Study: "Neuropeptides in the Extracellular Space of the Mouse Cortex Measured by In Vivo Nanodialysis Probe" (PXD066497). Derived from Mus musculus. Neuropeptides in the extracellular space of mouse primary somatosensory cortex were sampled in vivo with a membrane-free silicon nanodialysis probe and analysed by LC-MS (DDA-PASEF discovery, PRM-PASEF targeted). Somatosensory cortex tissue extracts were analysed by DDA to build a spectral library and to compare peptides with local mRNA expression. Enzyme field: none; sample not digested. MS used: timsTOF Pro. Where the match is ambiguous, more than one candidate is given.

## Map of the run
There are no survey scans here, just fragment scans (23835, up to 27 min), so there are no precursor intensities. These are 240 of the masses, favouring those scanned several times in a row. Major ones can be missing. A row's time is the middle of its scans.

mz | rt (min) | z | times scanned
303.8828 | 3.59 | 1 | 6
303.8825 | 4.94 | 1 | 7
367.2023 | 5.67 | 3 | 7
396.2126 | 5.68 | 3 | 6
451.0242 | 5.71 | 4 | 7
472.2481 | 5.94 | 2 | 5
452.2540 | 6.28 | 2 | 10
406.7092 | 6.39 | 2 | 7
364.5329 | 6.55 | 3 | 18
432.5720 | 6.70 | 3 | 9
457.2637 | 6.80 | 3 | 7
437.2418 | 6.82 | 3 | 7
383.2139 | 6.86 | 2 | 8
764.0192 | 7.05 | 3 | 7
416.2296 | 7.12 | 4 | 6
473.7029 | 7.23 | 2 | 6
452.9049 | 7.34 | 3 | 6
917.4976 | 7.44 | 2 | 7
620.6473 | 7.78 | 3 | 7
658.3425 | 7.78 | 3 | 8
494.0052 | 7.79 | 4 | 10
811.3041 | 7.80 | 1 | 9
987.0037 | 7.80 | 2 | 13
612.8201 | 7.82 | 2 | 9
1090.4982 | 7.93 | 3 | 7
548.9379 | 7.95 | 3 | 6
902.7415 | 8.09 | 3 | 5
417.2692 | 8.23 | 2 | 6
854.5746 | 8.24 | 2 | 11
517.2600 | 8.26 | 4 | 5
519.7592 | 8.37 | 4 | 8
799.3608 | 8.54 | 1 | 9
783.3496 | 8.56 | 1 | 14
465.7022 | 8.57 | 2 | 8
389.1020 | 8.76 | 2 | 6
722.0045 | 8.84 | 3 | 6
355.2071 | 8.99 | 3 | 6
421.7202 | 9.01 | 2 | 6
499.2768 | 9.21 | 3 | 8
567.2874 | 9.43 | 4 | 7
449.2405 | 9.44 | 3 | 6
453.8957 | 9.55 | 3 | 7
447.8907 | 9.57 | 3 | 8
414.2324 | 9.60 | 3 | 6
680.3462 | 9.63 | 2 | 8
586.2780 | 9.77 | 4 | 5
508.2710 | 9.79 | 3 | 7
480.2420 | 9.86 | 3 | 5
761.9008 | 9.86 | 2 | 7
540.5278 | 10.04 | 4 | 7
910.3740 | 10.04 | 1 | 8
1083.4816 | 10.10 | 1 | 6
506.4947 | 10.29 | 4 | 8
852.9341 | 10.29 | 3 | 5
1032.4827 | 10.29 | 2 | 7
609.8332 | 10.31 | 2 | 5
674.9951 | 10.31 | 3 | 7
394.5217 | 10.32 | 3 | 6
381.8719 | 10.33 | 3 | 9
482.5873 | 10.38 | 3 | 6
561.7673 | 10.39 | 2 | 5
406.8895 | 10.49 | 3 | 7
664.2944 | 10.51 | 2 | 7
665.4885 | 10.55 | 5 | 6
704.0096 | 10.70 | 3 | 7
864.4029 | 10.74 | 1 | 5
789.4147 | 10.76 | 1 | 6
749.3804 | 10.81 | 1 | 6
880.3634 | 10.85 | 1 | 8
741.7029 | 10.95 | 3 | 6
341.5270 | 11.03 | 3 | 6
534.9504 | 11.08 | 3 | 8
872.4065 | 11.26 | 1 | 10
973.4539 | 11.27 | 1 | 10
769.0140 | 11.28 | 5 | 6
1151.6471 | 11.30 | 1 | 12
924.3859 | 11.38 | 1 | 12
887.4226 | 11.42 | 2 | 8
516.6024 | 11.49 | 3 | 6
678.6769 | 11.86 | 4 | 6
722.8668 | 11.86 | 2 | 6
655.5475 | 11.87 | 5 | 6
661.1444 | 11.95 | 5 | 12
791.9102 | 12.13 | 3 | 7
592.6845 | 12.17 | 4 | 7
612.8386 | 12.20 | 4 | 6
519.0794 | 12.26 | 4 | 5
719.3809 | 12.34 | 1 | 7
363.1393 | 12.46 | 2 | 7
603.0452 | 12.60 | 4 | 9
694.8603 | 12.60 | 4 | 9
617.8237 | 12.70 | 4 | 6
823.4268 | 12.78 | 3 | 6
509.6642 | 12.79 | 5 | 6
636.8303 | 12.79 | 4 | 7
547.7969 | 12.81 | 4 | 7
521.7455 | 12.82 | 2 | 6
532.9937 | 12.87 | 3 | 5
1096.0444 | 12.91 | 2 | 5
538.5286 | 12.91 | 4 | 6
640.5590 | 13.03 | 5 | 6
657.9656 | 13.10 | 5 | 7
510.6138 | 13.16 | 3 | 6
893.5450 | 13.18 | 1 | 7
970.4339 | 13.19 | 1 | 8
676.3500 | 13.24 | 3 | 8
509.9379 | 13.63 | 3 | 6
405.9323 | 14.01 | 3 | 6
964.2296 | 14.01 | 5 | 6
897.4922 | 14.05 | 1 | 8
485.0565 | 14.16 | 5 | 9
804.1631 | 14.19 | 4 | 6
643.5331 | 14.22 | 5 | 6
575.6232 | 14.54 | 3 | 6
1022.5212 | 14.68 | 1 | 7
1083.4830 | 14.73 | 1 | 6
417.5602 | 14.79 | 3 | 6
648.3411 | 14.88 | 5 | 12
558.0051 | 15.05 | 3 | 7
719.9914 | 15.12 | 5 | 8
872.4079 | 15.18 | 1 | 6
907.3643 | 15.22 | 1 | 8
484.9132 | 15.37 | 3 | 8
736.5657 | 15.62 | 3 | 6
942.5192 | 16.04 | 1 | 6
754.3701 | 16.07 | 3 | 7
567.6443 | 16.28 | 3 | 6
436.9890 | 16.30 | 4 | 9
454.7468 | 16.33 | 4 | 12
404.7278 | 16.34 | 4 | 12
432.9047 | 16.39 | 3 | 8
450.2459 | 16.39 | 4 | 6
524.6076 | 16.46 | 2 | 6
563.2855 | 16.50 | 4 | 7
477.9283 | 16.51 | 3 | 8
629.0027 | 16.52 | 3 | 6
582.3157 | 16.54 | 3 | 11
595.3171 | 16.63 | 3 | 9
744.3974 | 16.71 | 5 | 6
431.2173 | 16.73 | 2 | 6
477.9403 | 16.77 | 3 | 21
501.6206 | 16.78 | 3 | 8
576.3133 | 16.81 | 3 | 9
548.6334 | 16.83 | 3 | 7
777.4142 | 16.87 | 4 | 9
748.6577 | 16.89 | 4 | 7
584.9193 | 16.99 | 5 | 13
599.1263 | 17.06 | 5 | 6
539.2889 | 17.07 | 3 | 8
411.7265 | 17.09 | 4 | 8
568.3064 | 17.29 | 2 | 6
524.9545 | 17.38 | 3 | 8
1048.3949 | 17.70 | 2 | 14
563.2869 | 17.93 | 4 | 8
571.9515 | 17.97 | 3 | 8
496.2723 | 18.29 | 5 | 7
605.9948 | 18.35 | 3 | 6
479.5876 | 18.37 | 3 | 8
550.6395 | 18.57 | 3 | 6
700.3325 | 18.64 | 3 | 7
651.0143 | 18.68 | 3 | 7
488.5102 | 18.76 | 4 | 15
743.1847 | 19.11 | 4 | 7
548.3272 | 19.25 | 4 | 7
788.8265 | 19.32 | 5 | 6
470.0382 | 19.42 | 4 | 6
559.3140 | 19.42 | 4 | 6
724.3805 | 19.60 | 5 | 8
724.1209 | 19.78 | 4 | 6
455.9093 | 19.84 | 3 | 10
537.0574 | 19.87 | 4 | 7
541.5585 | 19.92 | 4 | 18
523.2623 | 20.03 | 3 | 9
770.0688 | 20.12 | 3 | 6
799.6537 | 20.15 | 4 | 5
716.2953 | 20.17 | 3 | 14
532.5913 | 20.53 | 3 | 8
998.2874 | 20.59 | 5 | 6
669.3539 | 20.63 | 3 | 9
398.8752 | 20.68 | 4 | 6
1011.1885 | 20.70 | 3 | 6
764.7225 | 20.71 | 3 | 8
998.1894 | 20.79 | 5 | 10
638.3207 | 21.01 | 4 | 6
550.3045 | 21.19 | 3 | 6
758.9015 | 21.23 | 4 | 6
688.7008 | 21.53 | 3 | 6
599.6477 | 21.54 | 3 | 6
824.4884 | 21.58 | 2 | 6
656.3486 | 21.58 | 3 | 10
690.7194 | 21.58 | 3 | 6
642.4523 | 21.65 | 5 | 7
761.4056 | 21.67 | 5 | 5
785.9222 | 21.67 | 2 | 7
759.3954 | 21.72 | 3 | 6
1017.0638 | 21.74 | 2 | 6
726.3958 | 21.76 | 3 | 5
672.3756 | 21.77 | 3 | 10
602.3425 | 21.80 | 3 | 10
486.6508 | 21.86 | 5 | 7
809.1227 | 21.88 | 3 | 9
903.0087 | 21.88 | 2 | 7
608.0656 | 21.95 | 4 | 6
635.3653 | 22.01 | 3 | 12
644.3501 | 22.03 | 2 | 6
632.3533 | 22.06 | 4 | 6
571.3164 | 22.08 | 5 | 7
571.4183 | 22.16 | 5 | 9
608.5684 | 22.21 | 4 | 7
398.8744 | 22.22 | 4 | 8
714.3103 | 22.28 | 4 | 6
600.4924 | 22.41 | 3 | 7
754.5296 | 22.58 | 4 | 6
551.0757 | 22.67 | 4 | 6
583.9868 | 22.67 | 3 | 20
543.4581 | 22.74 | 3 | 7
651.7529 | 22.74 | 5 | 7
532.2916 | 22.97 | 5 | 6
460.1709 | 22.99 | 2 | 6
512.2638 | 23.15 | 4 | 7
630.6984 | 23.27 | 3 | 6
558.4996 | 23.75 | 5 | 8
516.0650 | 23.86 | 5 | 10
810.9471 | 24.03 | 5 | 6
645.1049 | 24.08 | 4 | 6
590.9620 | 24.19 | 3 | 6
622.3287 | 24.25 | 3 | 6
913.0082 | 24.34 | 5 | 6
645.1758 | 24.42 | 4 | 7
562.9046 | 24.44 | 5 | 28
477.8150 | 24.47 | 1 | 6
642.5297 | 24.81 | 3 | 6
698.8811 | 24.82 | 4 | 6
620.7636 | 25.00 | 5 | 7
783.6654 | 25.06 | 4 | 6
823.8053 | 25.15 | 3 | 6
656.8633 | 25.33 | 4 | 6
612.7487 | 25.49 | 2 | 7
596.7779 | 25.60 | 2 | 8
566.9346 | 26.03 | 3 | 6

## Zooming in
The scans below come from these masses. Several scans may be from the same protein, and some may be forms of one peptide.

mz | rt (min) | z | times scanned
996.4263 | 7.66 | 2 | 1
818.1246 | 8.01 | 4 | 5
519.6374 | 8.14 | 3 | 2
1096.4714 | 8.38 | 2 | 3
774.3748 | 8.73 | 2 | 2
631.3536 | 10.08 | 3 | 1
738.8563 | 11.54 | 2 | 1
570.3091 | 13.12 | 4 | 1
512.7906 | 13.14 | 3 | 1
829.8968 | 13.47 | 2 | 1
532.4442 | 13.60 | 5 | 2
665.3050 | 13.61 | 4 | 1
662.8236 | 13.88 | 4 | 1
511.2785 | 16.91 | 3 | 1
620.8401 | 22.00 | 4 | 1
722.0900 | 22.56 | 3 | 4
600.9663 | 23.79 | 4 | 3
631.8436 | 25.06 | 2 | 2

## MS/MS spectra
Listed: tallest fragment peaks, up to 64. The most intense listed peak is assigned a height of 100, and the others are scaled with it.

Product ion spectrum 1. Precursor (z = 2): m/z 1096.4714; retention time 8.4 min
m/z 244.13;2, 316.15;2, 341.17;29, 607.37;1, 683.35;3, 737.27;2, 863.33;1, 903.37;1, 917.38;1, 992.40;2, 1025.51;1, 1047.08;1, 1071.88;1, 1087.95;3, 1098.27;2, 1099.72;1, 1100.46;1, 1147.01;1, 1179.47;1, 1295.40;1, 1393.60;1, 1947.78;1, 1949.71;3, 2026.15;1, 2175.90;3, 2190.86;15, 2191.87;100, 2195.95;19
Call: LSDDDTESKTSDVNDTQPPQ (0.60)
Source protein: Myosin-10 (Myh10, Q61879), if the peptide is right
Labelled peaks:
244.13: y2
316.15: b3
863.33: b8
917.38: b17-18^2
1087.95: parent-17^2
1393.60: b13

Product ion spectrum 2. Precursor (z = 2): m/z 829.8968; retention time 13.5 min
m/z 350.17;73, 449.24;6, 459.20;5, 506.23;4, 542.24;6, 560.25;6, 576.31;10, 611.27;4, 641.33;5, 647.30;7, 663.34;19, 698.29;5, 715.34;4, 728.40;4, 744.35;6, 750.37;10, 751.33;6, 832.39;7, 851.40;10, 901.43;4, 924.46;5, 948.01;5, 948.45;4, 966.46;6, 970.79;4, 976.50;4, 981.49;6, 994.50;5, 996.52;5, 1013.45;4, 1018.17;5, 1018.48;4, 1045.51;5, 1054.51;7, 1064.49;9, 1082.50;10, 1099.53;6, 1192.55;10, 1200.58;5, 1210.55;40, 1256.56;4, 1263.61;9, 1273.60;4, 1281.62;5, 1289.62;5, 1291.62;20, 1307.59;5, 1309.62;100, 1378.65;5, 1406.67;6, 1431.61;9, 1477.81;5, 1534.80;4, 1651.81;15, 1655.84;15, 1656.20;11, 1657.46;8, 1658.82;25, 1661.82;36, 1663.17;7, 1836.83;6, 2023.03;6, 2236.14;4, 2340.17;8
Call: ETLDTSSKGYQVPAY (0.99)
Source protein: Synaptogyrin-3 (Syngr3, Q8R191)
Labelled peaks:
350.17: y3
449.24: y4
459.20: b4
542.24: b5-18
560.25: b5
647.30: b6
901.43: b9-18
994.50: y9-18
1064.49: b10-18
1082.50: b10
1099.53: y10
1192.55: b11-18
1200.58: y11
1210.55: b11
1281.62: a12
1291.62: b12-18
1309.62: b12
1406.67: b13

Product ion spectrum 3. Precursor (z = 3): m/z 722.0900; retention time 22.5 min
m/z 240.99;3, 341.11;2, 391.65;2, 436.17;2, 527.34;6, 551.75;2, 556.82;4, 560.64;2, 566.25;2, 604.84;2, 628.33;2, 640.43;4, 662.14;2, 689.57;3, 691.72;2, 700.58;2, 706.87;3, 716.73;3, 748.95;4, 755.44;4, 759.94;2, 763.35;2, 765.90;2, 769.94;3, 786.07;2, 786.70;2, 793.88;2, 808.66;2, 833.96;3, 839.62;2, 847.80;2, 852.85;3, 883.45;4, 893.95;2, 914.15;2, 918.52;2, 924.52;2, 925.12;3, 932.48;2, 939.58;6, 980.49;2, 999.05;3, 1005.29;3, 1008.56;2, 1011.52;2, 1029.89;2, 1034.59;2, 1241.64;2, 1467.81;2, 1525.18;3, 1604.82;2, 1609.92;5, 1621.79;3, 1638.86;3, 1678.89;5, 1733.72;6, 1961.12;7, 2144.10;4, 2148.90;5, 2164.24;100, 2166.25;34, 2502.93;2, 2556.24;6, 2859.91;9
Call: GLDIVKELKDNGELLPILKG (0.90)
Source protein: Glutaredoxin-3 (Glrx3, Q9CQM9)
Labelled peaks:
527.34: y5
640.43: y6
769.94: y14^2
924.52: b17^2
939.58: y9
1961.12: b18
2164.24: parent

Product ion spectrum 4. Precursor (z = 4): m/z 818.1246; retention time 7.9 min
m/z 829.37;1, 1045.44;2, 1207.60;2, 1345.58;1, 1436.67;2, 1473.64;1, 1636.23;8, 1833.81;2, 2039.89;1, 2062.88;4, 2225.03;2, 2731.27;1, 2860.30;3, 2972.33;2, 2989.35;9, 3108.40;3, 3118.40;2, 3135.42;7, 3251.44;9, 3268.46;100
Call: unknown

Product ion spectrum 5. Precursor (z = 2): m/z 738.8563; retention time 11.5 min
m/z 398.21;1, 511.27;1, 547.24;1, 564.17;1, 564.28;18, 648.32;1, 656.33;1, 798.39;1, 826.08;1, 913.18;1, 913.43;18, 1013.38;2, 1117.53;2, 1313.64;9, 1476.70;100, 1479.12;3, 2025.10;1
Call: (ac)-AQRTGLEDPERY (0.80)
Source protein: Myosin-10 (Myh10, Q61879), if the peptide is right
Labelled peaks:
398.21: b3
564.28: y4
648.32: b11^2
913.43: b8

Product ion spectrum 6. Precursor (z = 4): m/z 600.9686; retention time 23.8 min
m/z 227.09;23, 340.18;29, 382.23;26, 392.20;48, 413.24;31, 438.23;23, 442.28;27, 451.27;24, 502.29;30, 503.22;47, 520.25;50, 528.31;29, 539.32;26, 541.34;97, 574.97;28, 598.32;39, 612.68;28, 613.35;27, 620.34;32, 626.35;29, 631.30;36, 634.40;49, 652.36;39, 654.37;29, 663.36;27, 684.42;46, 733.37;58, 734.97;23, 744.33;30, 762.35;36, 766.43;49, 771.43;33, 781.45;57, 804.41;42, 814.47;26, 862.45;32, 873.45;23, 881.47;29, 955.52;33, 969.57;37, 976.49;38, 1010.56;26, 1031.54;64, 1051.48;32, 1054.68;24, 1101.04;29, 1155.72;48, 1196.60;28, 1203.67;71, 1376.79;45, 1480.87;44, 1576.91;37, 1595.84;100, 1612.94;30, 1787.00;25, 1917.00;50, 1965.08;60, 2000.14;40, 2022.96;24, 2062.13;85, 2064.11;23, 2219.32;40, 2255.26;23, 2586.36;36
Call: unidentified

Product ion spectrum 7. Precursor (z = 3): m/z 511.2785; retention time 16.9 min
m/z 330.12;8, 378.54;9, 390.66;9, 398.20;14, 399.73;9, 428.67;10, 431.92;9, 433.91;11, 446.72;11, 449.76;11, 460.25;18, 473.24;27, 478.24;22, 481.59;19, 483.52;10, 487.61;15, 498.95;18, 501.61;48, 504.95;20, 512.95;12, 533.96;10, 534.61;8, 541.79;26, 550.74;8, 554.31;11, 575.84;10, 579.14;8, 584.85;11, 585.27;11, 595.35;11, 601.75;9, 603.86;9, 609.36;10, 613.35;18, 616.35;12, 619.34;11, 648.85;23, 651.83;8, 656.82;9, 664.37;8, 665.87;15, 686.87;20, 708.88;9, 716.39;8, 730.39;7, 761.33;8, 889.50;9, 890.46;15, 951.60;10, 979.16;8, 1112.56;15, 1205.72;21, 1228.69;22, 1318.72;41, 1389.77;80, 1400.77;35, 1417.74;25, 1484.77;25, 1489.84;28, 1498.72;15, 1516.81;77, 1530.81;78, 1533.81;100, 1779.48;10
Call: no confident match

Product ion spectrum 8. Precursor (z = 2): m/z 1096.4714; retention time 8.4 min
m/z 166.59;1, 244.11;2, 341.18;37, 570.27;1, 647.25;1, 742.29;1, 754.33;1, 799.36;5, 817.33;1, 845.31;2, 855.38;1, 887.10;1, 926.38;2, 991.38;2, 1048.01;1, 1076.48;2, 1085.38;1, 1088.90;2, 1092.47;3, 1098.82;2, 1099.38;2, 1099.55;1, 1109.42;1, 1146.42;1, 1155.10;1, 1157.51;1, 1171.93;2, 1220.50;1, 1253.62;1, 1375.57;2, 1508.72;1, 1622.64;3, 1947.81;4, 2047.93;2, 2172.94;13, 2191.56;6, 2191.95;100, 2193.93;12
Call: LSDDDTESKTSDVNDTQPPQ (0.90)
Source protein: Myosin-10 (Myh10, Q61879)
Labelled peaks:
341.18: y3
647.25: b6
754.33: b14^2
799.36: y7
845.31: b8-18
926.38: b17^2
1092.47: b10
1375.57: b13-18
1622.64: b15
2191.95: parent

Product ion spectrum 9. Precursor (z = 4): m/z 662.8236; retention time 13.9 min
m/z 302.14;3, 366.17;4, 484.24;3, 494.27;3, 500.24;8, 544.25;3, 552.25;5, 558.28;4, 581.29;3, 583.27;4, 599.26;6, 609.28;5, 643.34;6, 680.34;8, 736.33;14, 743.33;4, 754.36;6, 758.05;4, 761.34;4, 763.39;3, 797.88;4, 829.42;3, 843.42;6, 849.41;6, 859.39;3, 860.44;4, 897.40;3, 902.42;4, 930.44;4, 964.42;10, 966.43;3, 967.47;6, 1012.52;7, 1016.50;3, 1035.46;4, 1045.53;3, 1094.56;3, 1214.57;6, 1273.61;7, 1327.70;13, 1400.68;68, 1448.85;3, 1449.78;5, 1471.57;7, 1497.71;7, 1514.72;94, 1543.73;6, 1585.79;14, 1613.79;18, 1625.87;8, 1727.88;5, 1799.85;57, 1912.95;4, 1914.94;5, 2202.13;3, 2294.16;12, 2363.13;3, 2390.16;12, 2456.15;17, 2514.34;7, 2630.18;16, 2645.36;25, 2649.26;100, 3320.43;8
Call: VREDGWIRVSSDNVADLHDKYSS (0.99)
Source protein: Proteasome subunit beta type-5 (Psmb5, O55234)
Labelled peaks:
366.17: int DLH
484.24: y4
494.27: int LHDK
500.24: b4
599.26: y5
643.34: b11^2
736.33: y6
743.33: b6
849.41: y7
964.42: y8
1012.52: b8
1016.50: b18-18^2
1035.46: y9
1094.56: b9-17
1400.68: b12
1497.71: b13-17
1514.72: b13
1585.79: a14
1613.79: b14
1799.85: b16
1912.95: b17
2456.15: b21

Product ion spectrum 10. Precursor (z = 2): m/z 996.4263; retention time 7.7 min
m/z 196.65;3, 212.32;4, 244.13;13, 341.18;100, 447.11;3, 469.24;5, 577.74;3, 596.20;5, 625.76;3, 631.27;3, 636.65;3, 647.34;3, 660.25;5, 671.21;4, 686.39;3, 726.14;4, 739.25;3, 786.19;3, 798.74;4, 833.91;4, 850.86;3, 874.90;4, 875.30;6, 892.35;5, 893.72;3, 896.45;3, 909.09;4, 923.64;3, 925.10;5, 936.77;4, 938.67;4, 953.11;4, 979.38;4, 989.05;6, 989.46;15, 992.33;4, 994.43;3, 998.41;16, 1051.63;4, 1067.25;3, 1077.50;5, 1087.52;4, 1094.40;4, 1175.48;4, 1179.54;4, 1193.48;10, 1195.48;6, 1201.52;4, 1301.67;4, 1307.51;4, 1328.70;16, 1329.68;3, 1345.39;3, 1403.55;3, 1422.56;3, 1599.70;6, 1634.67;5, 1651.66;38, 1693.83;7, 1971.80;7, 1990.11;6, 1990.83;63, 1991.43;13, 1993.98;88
Call: DDDTESKTSDVNDTQPPQ (0.90)
Source protein: Myosin-10 (Myh10, Q61879)
Labelled peaks:
244.13: y2
341.18: y3
469.24: y4
892.35: b8
979.38: b9
1094.40: b10
1175.48: b11-18
1193.48: b11
1201.52: y11
1307.51: b12
1422.56: b13
1651.66: b15

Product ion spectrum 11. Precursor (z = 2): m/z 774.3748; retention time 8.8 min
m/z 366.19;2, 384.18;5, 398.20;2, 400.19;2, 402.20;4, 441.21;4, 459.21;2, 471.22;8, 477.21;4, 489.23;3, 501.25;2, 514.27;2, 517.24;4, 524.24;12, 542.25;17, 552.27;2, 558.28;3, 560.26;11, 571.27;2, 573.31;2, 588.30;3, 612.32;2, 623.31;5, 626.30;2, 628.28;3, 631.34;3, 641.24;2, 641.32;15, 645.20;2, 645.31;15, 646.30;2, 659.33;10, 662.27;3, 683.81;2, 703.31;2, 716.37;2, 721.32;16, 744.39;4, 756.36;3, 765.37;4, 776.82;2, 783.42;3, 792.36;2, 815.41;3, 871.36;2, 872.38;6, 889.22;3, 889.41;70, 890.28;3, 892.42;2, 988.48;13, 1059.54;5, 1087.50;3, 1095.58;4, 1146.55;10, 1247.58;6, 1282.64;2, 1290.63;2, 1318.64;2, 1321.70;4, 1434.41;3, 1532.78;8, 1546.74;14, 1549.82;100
Call: SAAATSAVPAPNHQPE (0.99)
Source protein: Aldehyde dehydrogenase, mitochondrial (Aldh2, P47738)
Labelled peaks:
384.18: b5-18
402.20: b5
471.22: b6-18
489.23: b6
542.25: b7-18
560.26: b7
588.30: b13^2
631.34: a8
641.32: b8-18
645.31: int PAPNHQ
659.33: b8
703.31: y6-18
721.32: y6
765.37: parent-18^2
792.36: y7
872.38: y8-17
889.41: y8
988.48: y9
1059.54: y10
1146.55: y11
1247.58: y12
1318.64: y13

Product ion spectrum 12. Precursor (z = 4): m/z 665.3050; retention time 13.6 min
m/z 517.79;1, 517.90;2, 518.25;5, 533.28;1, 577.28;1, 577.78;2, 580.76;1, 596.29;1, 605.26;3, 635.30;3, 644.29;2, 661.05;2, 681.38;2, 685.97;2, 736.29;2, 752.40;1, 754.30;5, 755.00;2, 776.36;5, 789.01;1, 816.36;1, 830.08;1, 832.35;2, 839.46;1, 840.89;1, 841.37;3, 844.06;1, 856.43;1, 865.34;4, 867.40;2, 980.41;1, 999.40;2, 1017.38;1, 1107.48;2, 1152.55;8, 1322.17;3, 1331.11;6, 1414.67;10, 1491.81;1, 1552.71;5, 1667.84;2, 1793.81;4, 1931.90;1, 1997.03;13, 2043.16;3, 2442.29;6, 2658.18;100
Call: (ac)-SFGRDMELEHFDERDKAQRYS (0.90)
Source protein: Serine/threonine-protein kinase DCLK1 (Dclk1, Q9JLM8)
Labelled peaks:
517.90: y12^3
605.26: b5
661.05: parent-17^4
752.40: y6
776.36: y12^2
840.89: y13^2
865.34: b7
1107.48: b9
1152.55: y9
1414.67: y11
1793.81: y14
2658.18: parent

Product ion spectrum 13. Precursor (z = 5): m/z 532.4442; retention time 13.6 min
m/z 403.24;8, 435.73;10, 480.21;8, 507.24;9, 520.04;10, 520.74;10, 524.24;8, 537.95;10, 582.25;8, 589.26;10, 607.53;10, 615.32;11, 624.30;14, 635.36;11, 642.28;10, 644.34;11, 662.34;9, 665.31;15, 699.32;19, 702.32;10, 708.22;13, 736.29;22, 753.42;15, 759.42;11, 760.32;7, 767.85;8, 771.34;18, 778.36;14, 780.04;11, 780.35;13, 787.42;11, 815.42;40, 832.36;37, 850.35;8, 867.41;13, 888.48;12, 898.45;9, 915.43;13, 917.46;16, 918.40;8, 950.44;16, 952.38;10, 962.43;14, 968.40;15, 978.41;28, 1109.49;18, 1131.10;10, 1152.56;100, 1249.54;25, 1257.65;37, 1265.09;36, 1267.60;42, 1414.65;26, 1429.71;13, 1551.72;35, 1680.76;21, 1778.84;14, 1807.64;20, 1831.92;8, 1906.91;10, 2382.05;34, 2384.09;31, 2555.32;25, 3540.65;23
Call: (ac)-SFGRDMELEHFDERDKAQRYS (0.90)
Source protein: Serine/threonine-protein kinase DCLK1 (Dclk1, Q9JLM8)
Labelled peaks:
624.30: y5
699.32: y11-17^2
736.29: b6
767.85: y12-17^2
832.36: y13-17^2
867.41: y7
978.41: b8
1152.56: y9
1265.09: y20^2
1267.60: y10
1414.65: y11
1551.72: y12
1680.76: y13
2382.05: y19

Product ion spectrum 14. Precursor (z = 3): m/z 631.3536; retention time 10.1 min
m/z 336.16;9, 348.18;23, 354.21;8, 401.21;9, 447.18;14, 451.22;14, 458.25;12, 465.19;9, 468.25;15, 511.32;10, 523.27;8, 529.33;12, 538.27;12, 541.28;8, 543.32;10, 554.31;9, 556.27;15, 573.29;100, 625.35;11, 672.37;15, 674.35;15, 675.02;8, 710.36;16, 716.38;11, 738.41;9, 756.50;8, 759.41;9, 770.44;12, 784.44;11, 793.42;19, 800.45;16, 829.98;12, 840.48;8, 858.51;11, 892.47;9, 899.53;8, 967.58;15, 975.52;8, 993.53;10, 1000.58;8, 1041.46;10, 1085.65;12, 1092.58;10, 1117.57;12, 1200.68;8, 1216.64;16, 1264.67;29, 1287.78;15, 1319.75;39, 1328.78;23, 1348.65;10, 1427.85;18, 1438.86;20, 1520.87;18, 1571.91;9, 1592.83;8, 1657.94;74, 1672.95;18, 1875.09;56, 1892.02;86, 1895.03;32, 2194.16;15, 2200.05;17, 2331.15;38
Call: AYTEVKTVTVKVPQKNS (0.99)
Source protein: Aldehyde dehydrogenase, mitochondrial (Aldh2, P47738)
Labelled peaks:
336.16: b3
354.21: int PQK
447.18: b4-18
465.19: b4
556.27: y5-17
573.29: y5
625.35: parent-18^3
672.37: y6
674.35: b6-18
770.44: y14-17^2
800.45: y7
892.47: b8
899.53: y8
975.52: b9-18
993.53: b9
1000.58: y9
1092.58: b10
1200.68: y11
1319.75: b12
1328.78: y12
1427.85: y13
1657.94: y15
1672.95: b15

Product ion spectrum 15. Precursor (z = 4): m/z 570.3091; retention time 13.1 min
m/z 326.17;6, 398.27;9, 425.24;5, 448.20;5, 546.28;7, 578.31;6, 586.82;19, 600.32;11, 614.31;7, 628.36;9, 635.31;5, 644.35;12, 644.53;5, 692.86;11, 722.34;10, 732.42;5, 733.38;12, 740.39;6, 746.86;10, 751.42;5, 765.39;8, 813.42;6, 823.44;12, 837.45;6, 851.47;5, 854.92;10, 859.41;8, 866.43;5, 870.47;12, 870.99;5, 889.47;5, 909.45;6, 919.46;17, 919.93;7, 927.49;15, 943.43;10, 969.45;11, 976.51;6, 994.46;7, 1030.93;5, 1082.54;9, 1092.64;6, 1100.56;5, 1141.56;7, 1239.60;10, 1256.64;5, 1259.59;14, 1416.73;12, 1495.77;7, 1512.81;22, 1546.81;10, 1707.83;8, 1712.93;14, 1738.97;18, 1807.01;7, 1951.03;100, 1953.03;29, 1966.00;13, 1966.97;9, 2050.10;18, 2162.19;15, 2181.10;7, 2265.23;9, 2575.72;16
Call: VEVPDLIQKGVIQHKEKCSQ (0.99)
Source protein: Ubiquitin-fold modifier-conjugating enzyme 1 (Ufc1, Q9CR09)
Labelled peaks:
326.17: int EVP
398.27: int KGVI
425.24: b4
600.32: y10^2
692.86: y12^2
722.34: y6
859.41: y7
927.49: y16^2
969.45: y8-18
1082.54: y9-18
1100.56: y9
1239.60: y11-17
1256.64: y11
1495.77: y13-17
1512.81: y13
1738.97: y15
1951.03: y17
2050.10: y18

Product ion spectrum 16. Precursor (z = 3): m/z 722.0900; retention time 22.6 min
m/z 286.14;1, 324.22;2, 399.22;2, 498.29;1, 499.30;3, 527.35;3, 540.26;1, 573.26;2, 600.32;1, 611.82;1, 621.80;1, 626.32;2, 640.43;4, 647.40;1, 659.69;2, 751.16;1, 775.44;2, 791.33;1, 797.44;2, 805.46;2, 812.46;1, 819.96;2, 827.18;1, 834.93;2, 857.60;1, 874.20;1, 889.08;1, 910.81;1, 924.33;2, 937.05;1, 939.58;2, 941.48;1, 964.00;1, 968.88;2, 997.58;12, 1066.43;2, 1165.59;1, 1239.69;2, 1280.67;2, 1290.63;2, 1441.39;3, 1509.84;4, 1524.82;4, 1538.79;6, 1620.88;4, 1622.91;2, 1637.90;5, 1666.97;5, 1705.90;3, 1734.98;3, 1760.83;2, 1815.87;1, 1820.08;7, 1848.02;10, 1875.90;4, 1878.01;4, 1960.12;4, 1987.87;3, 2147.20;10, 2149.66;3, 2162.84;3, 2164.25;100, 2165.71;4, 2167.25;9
The same precursor as scan 3 and at about the same time. Shared peaks include that scan's y5, y6 and y9.
Call: GLDIVKELKDNGELLPILKG (0.90)
Source protein: Glutaredoxin-3 (Glrx3, Q9CQM9)
Labelled peaks:
286.14: b3
399.22: b4
498.29: b5
527.35: y5
640.43: y6
939.58: y9
997.58: y18^2
1524.82: b14
1620.88: b15-17
1637.90: b15
1666.97: y15
1734.98: b16
1848.02: b17
2164.25: parent

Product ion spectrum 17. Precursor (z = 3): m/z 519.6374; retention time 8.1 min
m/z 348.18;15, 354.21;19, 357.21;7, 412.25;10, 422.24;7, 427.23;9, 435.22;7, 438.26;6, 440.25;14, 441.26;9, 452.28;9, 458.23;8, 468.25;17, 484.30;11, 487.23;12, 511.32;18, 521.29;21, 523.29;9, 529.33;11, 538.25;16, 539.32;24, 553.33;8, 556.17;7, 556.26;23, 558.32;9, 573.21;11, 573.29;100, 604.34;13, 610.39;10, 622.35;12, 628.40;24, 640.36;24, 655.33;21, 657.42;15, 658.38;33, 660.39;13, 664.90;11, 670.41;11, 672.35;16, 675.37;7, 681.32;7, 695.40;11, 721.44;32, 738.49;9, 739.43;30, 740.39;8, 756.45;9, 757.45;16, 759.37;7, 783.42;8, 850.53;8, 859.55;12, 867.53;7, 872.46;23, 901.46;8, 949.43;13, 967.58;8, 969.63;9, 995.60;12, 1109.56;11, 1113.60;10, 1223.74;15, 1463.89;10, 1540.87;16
Compared with scan 14, the neutral mass is about 335.15 Da lighter. Shared peaks include that scan's y5 and y6. Moved by the same mass: scan 14's b9 to 658.38 (b6 here), b10 to 757.45 (b7 here).
Call: EVKTVTVKVPQKNS (0.99)
Source protein: Aldehyde dehydrogenase, mitochondrial (Aldh2, P47738)
Labelled peaks:
348.18: y3
354.21: int PQK
357.21: b3
440.25: b4-18
441.26: y8-18^2
458.23: y4-18
468.25: int PQKN
484.30: b9-17^2
539.32: b5-18
556.26: y5-17
573.29: y5
640.36: b6-18
658.38: b6
664.90: y12^2
672.35: y6
739.43: b7-18
757.45: b7
867.53: b8-18
967.58: b9-17

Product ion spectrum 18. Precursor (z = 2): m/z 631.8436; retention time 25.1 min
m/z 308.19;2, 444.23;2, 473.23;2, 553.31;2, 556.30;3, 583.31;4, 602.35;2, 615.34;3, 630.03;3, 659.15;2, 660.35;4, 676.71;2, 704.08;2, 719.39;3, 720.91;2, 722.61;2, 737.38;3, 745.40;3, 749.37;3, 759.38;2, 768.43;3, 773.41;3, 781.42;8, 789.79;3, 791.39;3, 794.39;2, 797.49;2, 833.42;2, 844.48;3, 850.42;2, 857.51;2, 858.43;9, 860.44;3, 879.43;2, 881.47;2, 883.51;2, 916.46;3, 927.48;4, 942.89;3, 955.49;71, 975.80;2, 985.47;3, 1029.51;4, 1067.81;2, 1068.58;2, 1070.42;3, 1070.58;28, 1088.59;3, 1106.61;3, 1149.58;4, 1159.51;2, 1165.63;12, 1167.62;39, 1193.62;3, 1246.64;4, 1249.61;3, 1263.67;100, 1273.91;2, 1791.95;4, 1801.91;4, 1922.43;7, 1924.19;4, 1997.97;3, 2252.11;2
Call: unassigned

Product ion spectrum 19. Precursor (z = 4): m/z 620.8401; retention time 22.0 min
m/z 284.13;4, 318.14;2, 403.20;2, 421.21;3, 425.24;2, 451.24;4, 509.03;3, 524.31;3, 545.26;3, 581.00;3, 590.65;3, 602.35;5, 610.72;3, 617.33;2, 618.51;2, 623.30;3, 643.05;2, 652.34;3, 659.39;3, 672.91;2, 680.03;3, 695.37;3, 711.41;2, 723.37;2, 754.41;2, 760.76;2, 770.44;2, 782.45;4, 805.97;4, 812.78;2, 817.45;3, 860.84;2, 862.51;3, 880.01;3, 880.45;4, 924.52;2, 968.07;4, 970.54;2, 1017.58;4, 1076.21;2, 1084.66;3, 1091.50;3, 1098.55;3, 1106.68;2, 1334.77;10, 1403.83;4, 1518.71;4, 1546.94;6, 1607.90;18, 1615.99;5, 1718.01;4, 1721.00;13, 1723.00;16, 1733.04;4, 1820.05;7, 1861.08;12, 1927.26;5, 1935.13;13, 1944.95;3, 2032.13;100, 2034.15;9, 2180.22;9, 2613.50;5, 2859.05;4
Call: DVSFPDVISAASKEILRKHLPAS (0.60)
Source protein: DnaJ homolog subfamily B member 4 (Dnajb4, Q9D832), if the peptide is right
Labelled peaks:
284.13: b3-18
425.24: int PDVI
968.07: y18^2
970.54: b18-17^2
1607.90: y15
1721.00: y16
1820.05: y17
1935.13: y18
2032.13: y19

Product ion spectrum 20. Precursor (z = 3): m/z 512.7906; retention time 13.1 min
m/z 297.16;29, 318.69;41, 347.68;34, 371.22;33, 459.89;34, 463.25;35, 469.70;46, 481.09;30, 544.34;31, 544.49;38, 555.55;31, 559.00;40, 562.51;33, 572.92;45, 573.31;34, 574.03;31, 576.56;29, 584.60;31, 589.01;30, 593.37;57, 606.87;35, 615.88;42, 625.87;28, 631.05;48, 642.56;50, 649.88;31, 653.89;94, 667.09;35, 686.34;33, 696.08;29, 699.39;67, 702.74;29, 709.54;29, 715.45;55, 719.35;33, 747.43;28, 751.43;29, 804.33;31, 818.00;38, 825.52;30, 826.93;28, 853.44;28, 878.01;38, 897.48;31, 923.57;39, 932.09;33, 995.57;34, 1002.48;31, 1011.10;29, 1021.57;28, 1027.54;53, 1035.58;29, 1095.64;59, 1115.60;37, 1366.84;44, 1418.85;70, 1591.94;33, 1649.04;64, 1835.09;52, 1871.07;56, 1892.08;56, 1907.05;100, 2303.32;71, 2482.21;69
Call: no confident match

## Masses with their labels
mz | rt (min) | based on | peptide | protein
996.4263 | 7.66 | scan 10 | DDDTESKTSDVNDTQPPQ | Myh10
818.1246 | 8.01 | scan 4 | unknown | -
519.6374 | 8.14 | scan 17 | EVKTVTVKVPQKNS | Aldh2
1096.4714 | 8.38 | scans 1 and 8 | LSDDDTESKTSDVNDTQPPQ | Myh10
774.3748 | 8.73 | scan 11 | SAAATSAVPAPNHQPE | Aldh2
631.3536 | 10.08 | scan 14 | AYTEVKTVTVKVPQKNS | Aldh2
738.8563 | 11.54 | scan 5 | (ac)-AQRTGLEDPERY (uncertain) | Myh10, if the peptide is right
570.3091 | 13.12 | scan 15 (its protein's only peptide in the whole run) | VEVPDLIQKGVIQHKEKCSQ | Ufc1 (rests on one peptide)
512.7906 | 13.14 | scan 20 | unknown | -
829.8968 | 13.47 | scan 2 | ETLDTSSKGYQVPAY | Syngr3
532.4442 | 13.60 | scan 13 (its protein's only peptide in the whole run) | (ac)-SFGRDMELEHFDERDKAQRYS | Dclk1 (rests on one peptide)
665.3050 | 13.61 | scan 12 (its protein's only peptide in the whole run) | (ac)-SFGRDMELEHFDERDKAQRYS | Dclk1 (rests on one peptide)
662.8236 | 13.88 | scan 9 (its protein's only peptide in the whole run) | VREDGWIRVSSDNVADLHDKYSS | Psmb5 (rests on one peptide)
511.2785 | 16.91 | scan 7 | unknown | -
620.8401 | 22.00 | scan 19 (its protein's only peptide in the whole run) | DVSFPDVISAASKEILRKHLPAS (uncertain) | Dnajb4, if the peptide is right (rests on one peptide)
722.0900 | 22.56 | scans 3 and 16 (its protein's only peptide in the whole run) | GLDIVKELKDNGELLPILKG | Glrx3 (rests on one peptide)
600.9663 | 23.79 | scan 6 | unknown | -
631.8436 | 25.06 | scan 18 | unknown | -

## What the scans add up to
- Scans 8 and 10: 2 peptides of Myosin-10 (Myh10, Q61879). These scans cover residues 1955-1974 of its 1976 residues. Scans 1 and 5 may belong here too.
- Scans 11, 14 and 17: 3 peptides of Aldehyde dehydrogenase, mitochondrial (Aldh2, P47738). These scans cover residues 20-35 and 503-519 of its 519 residues.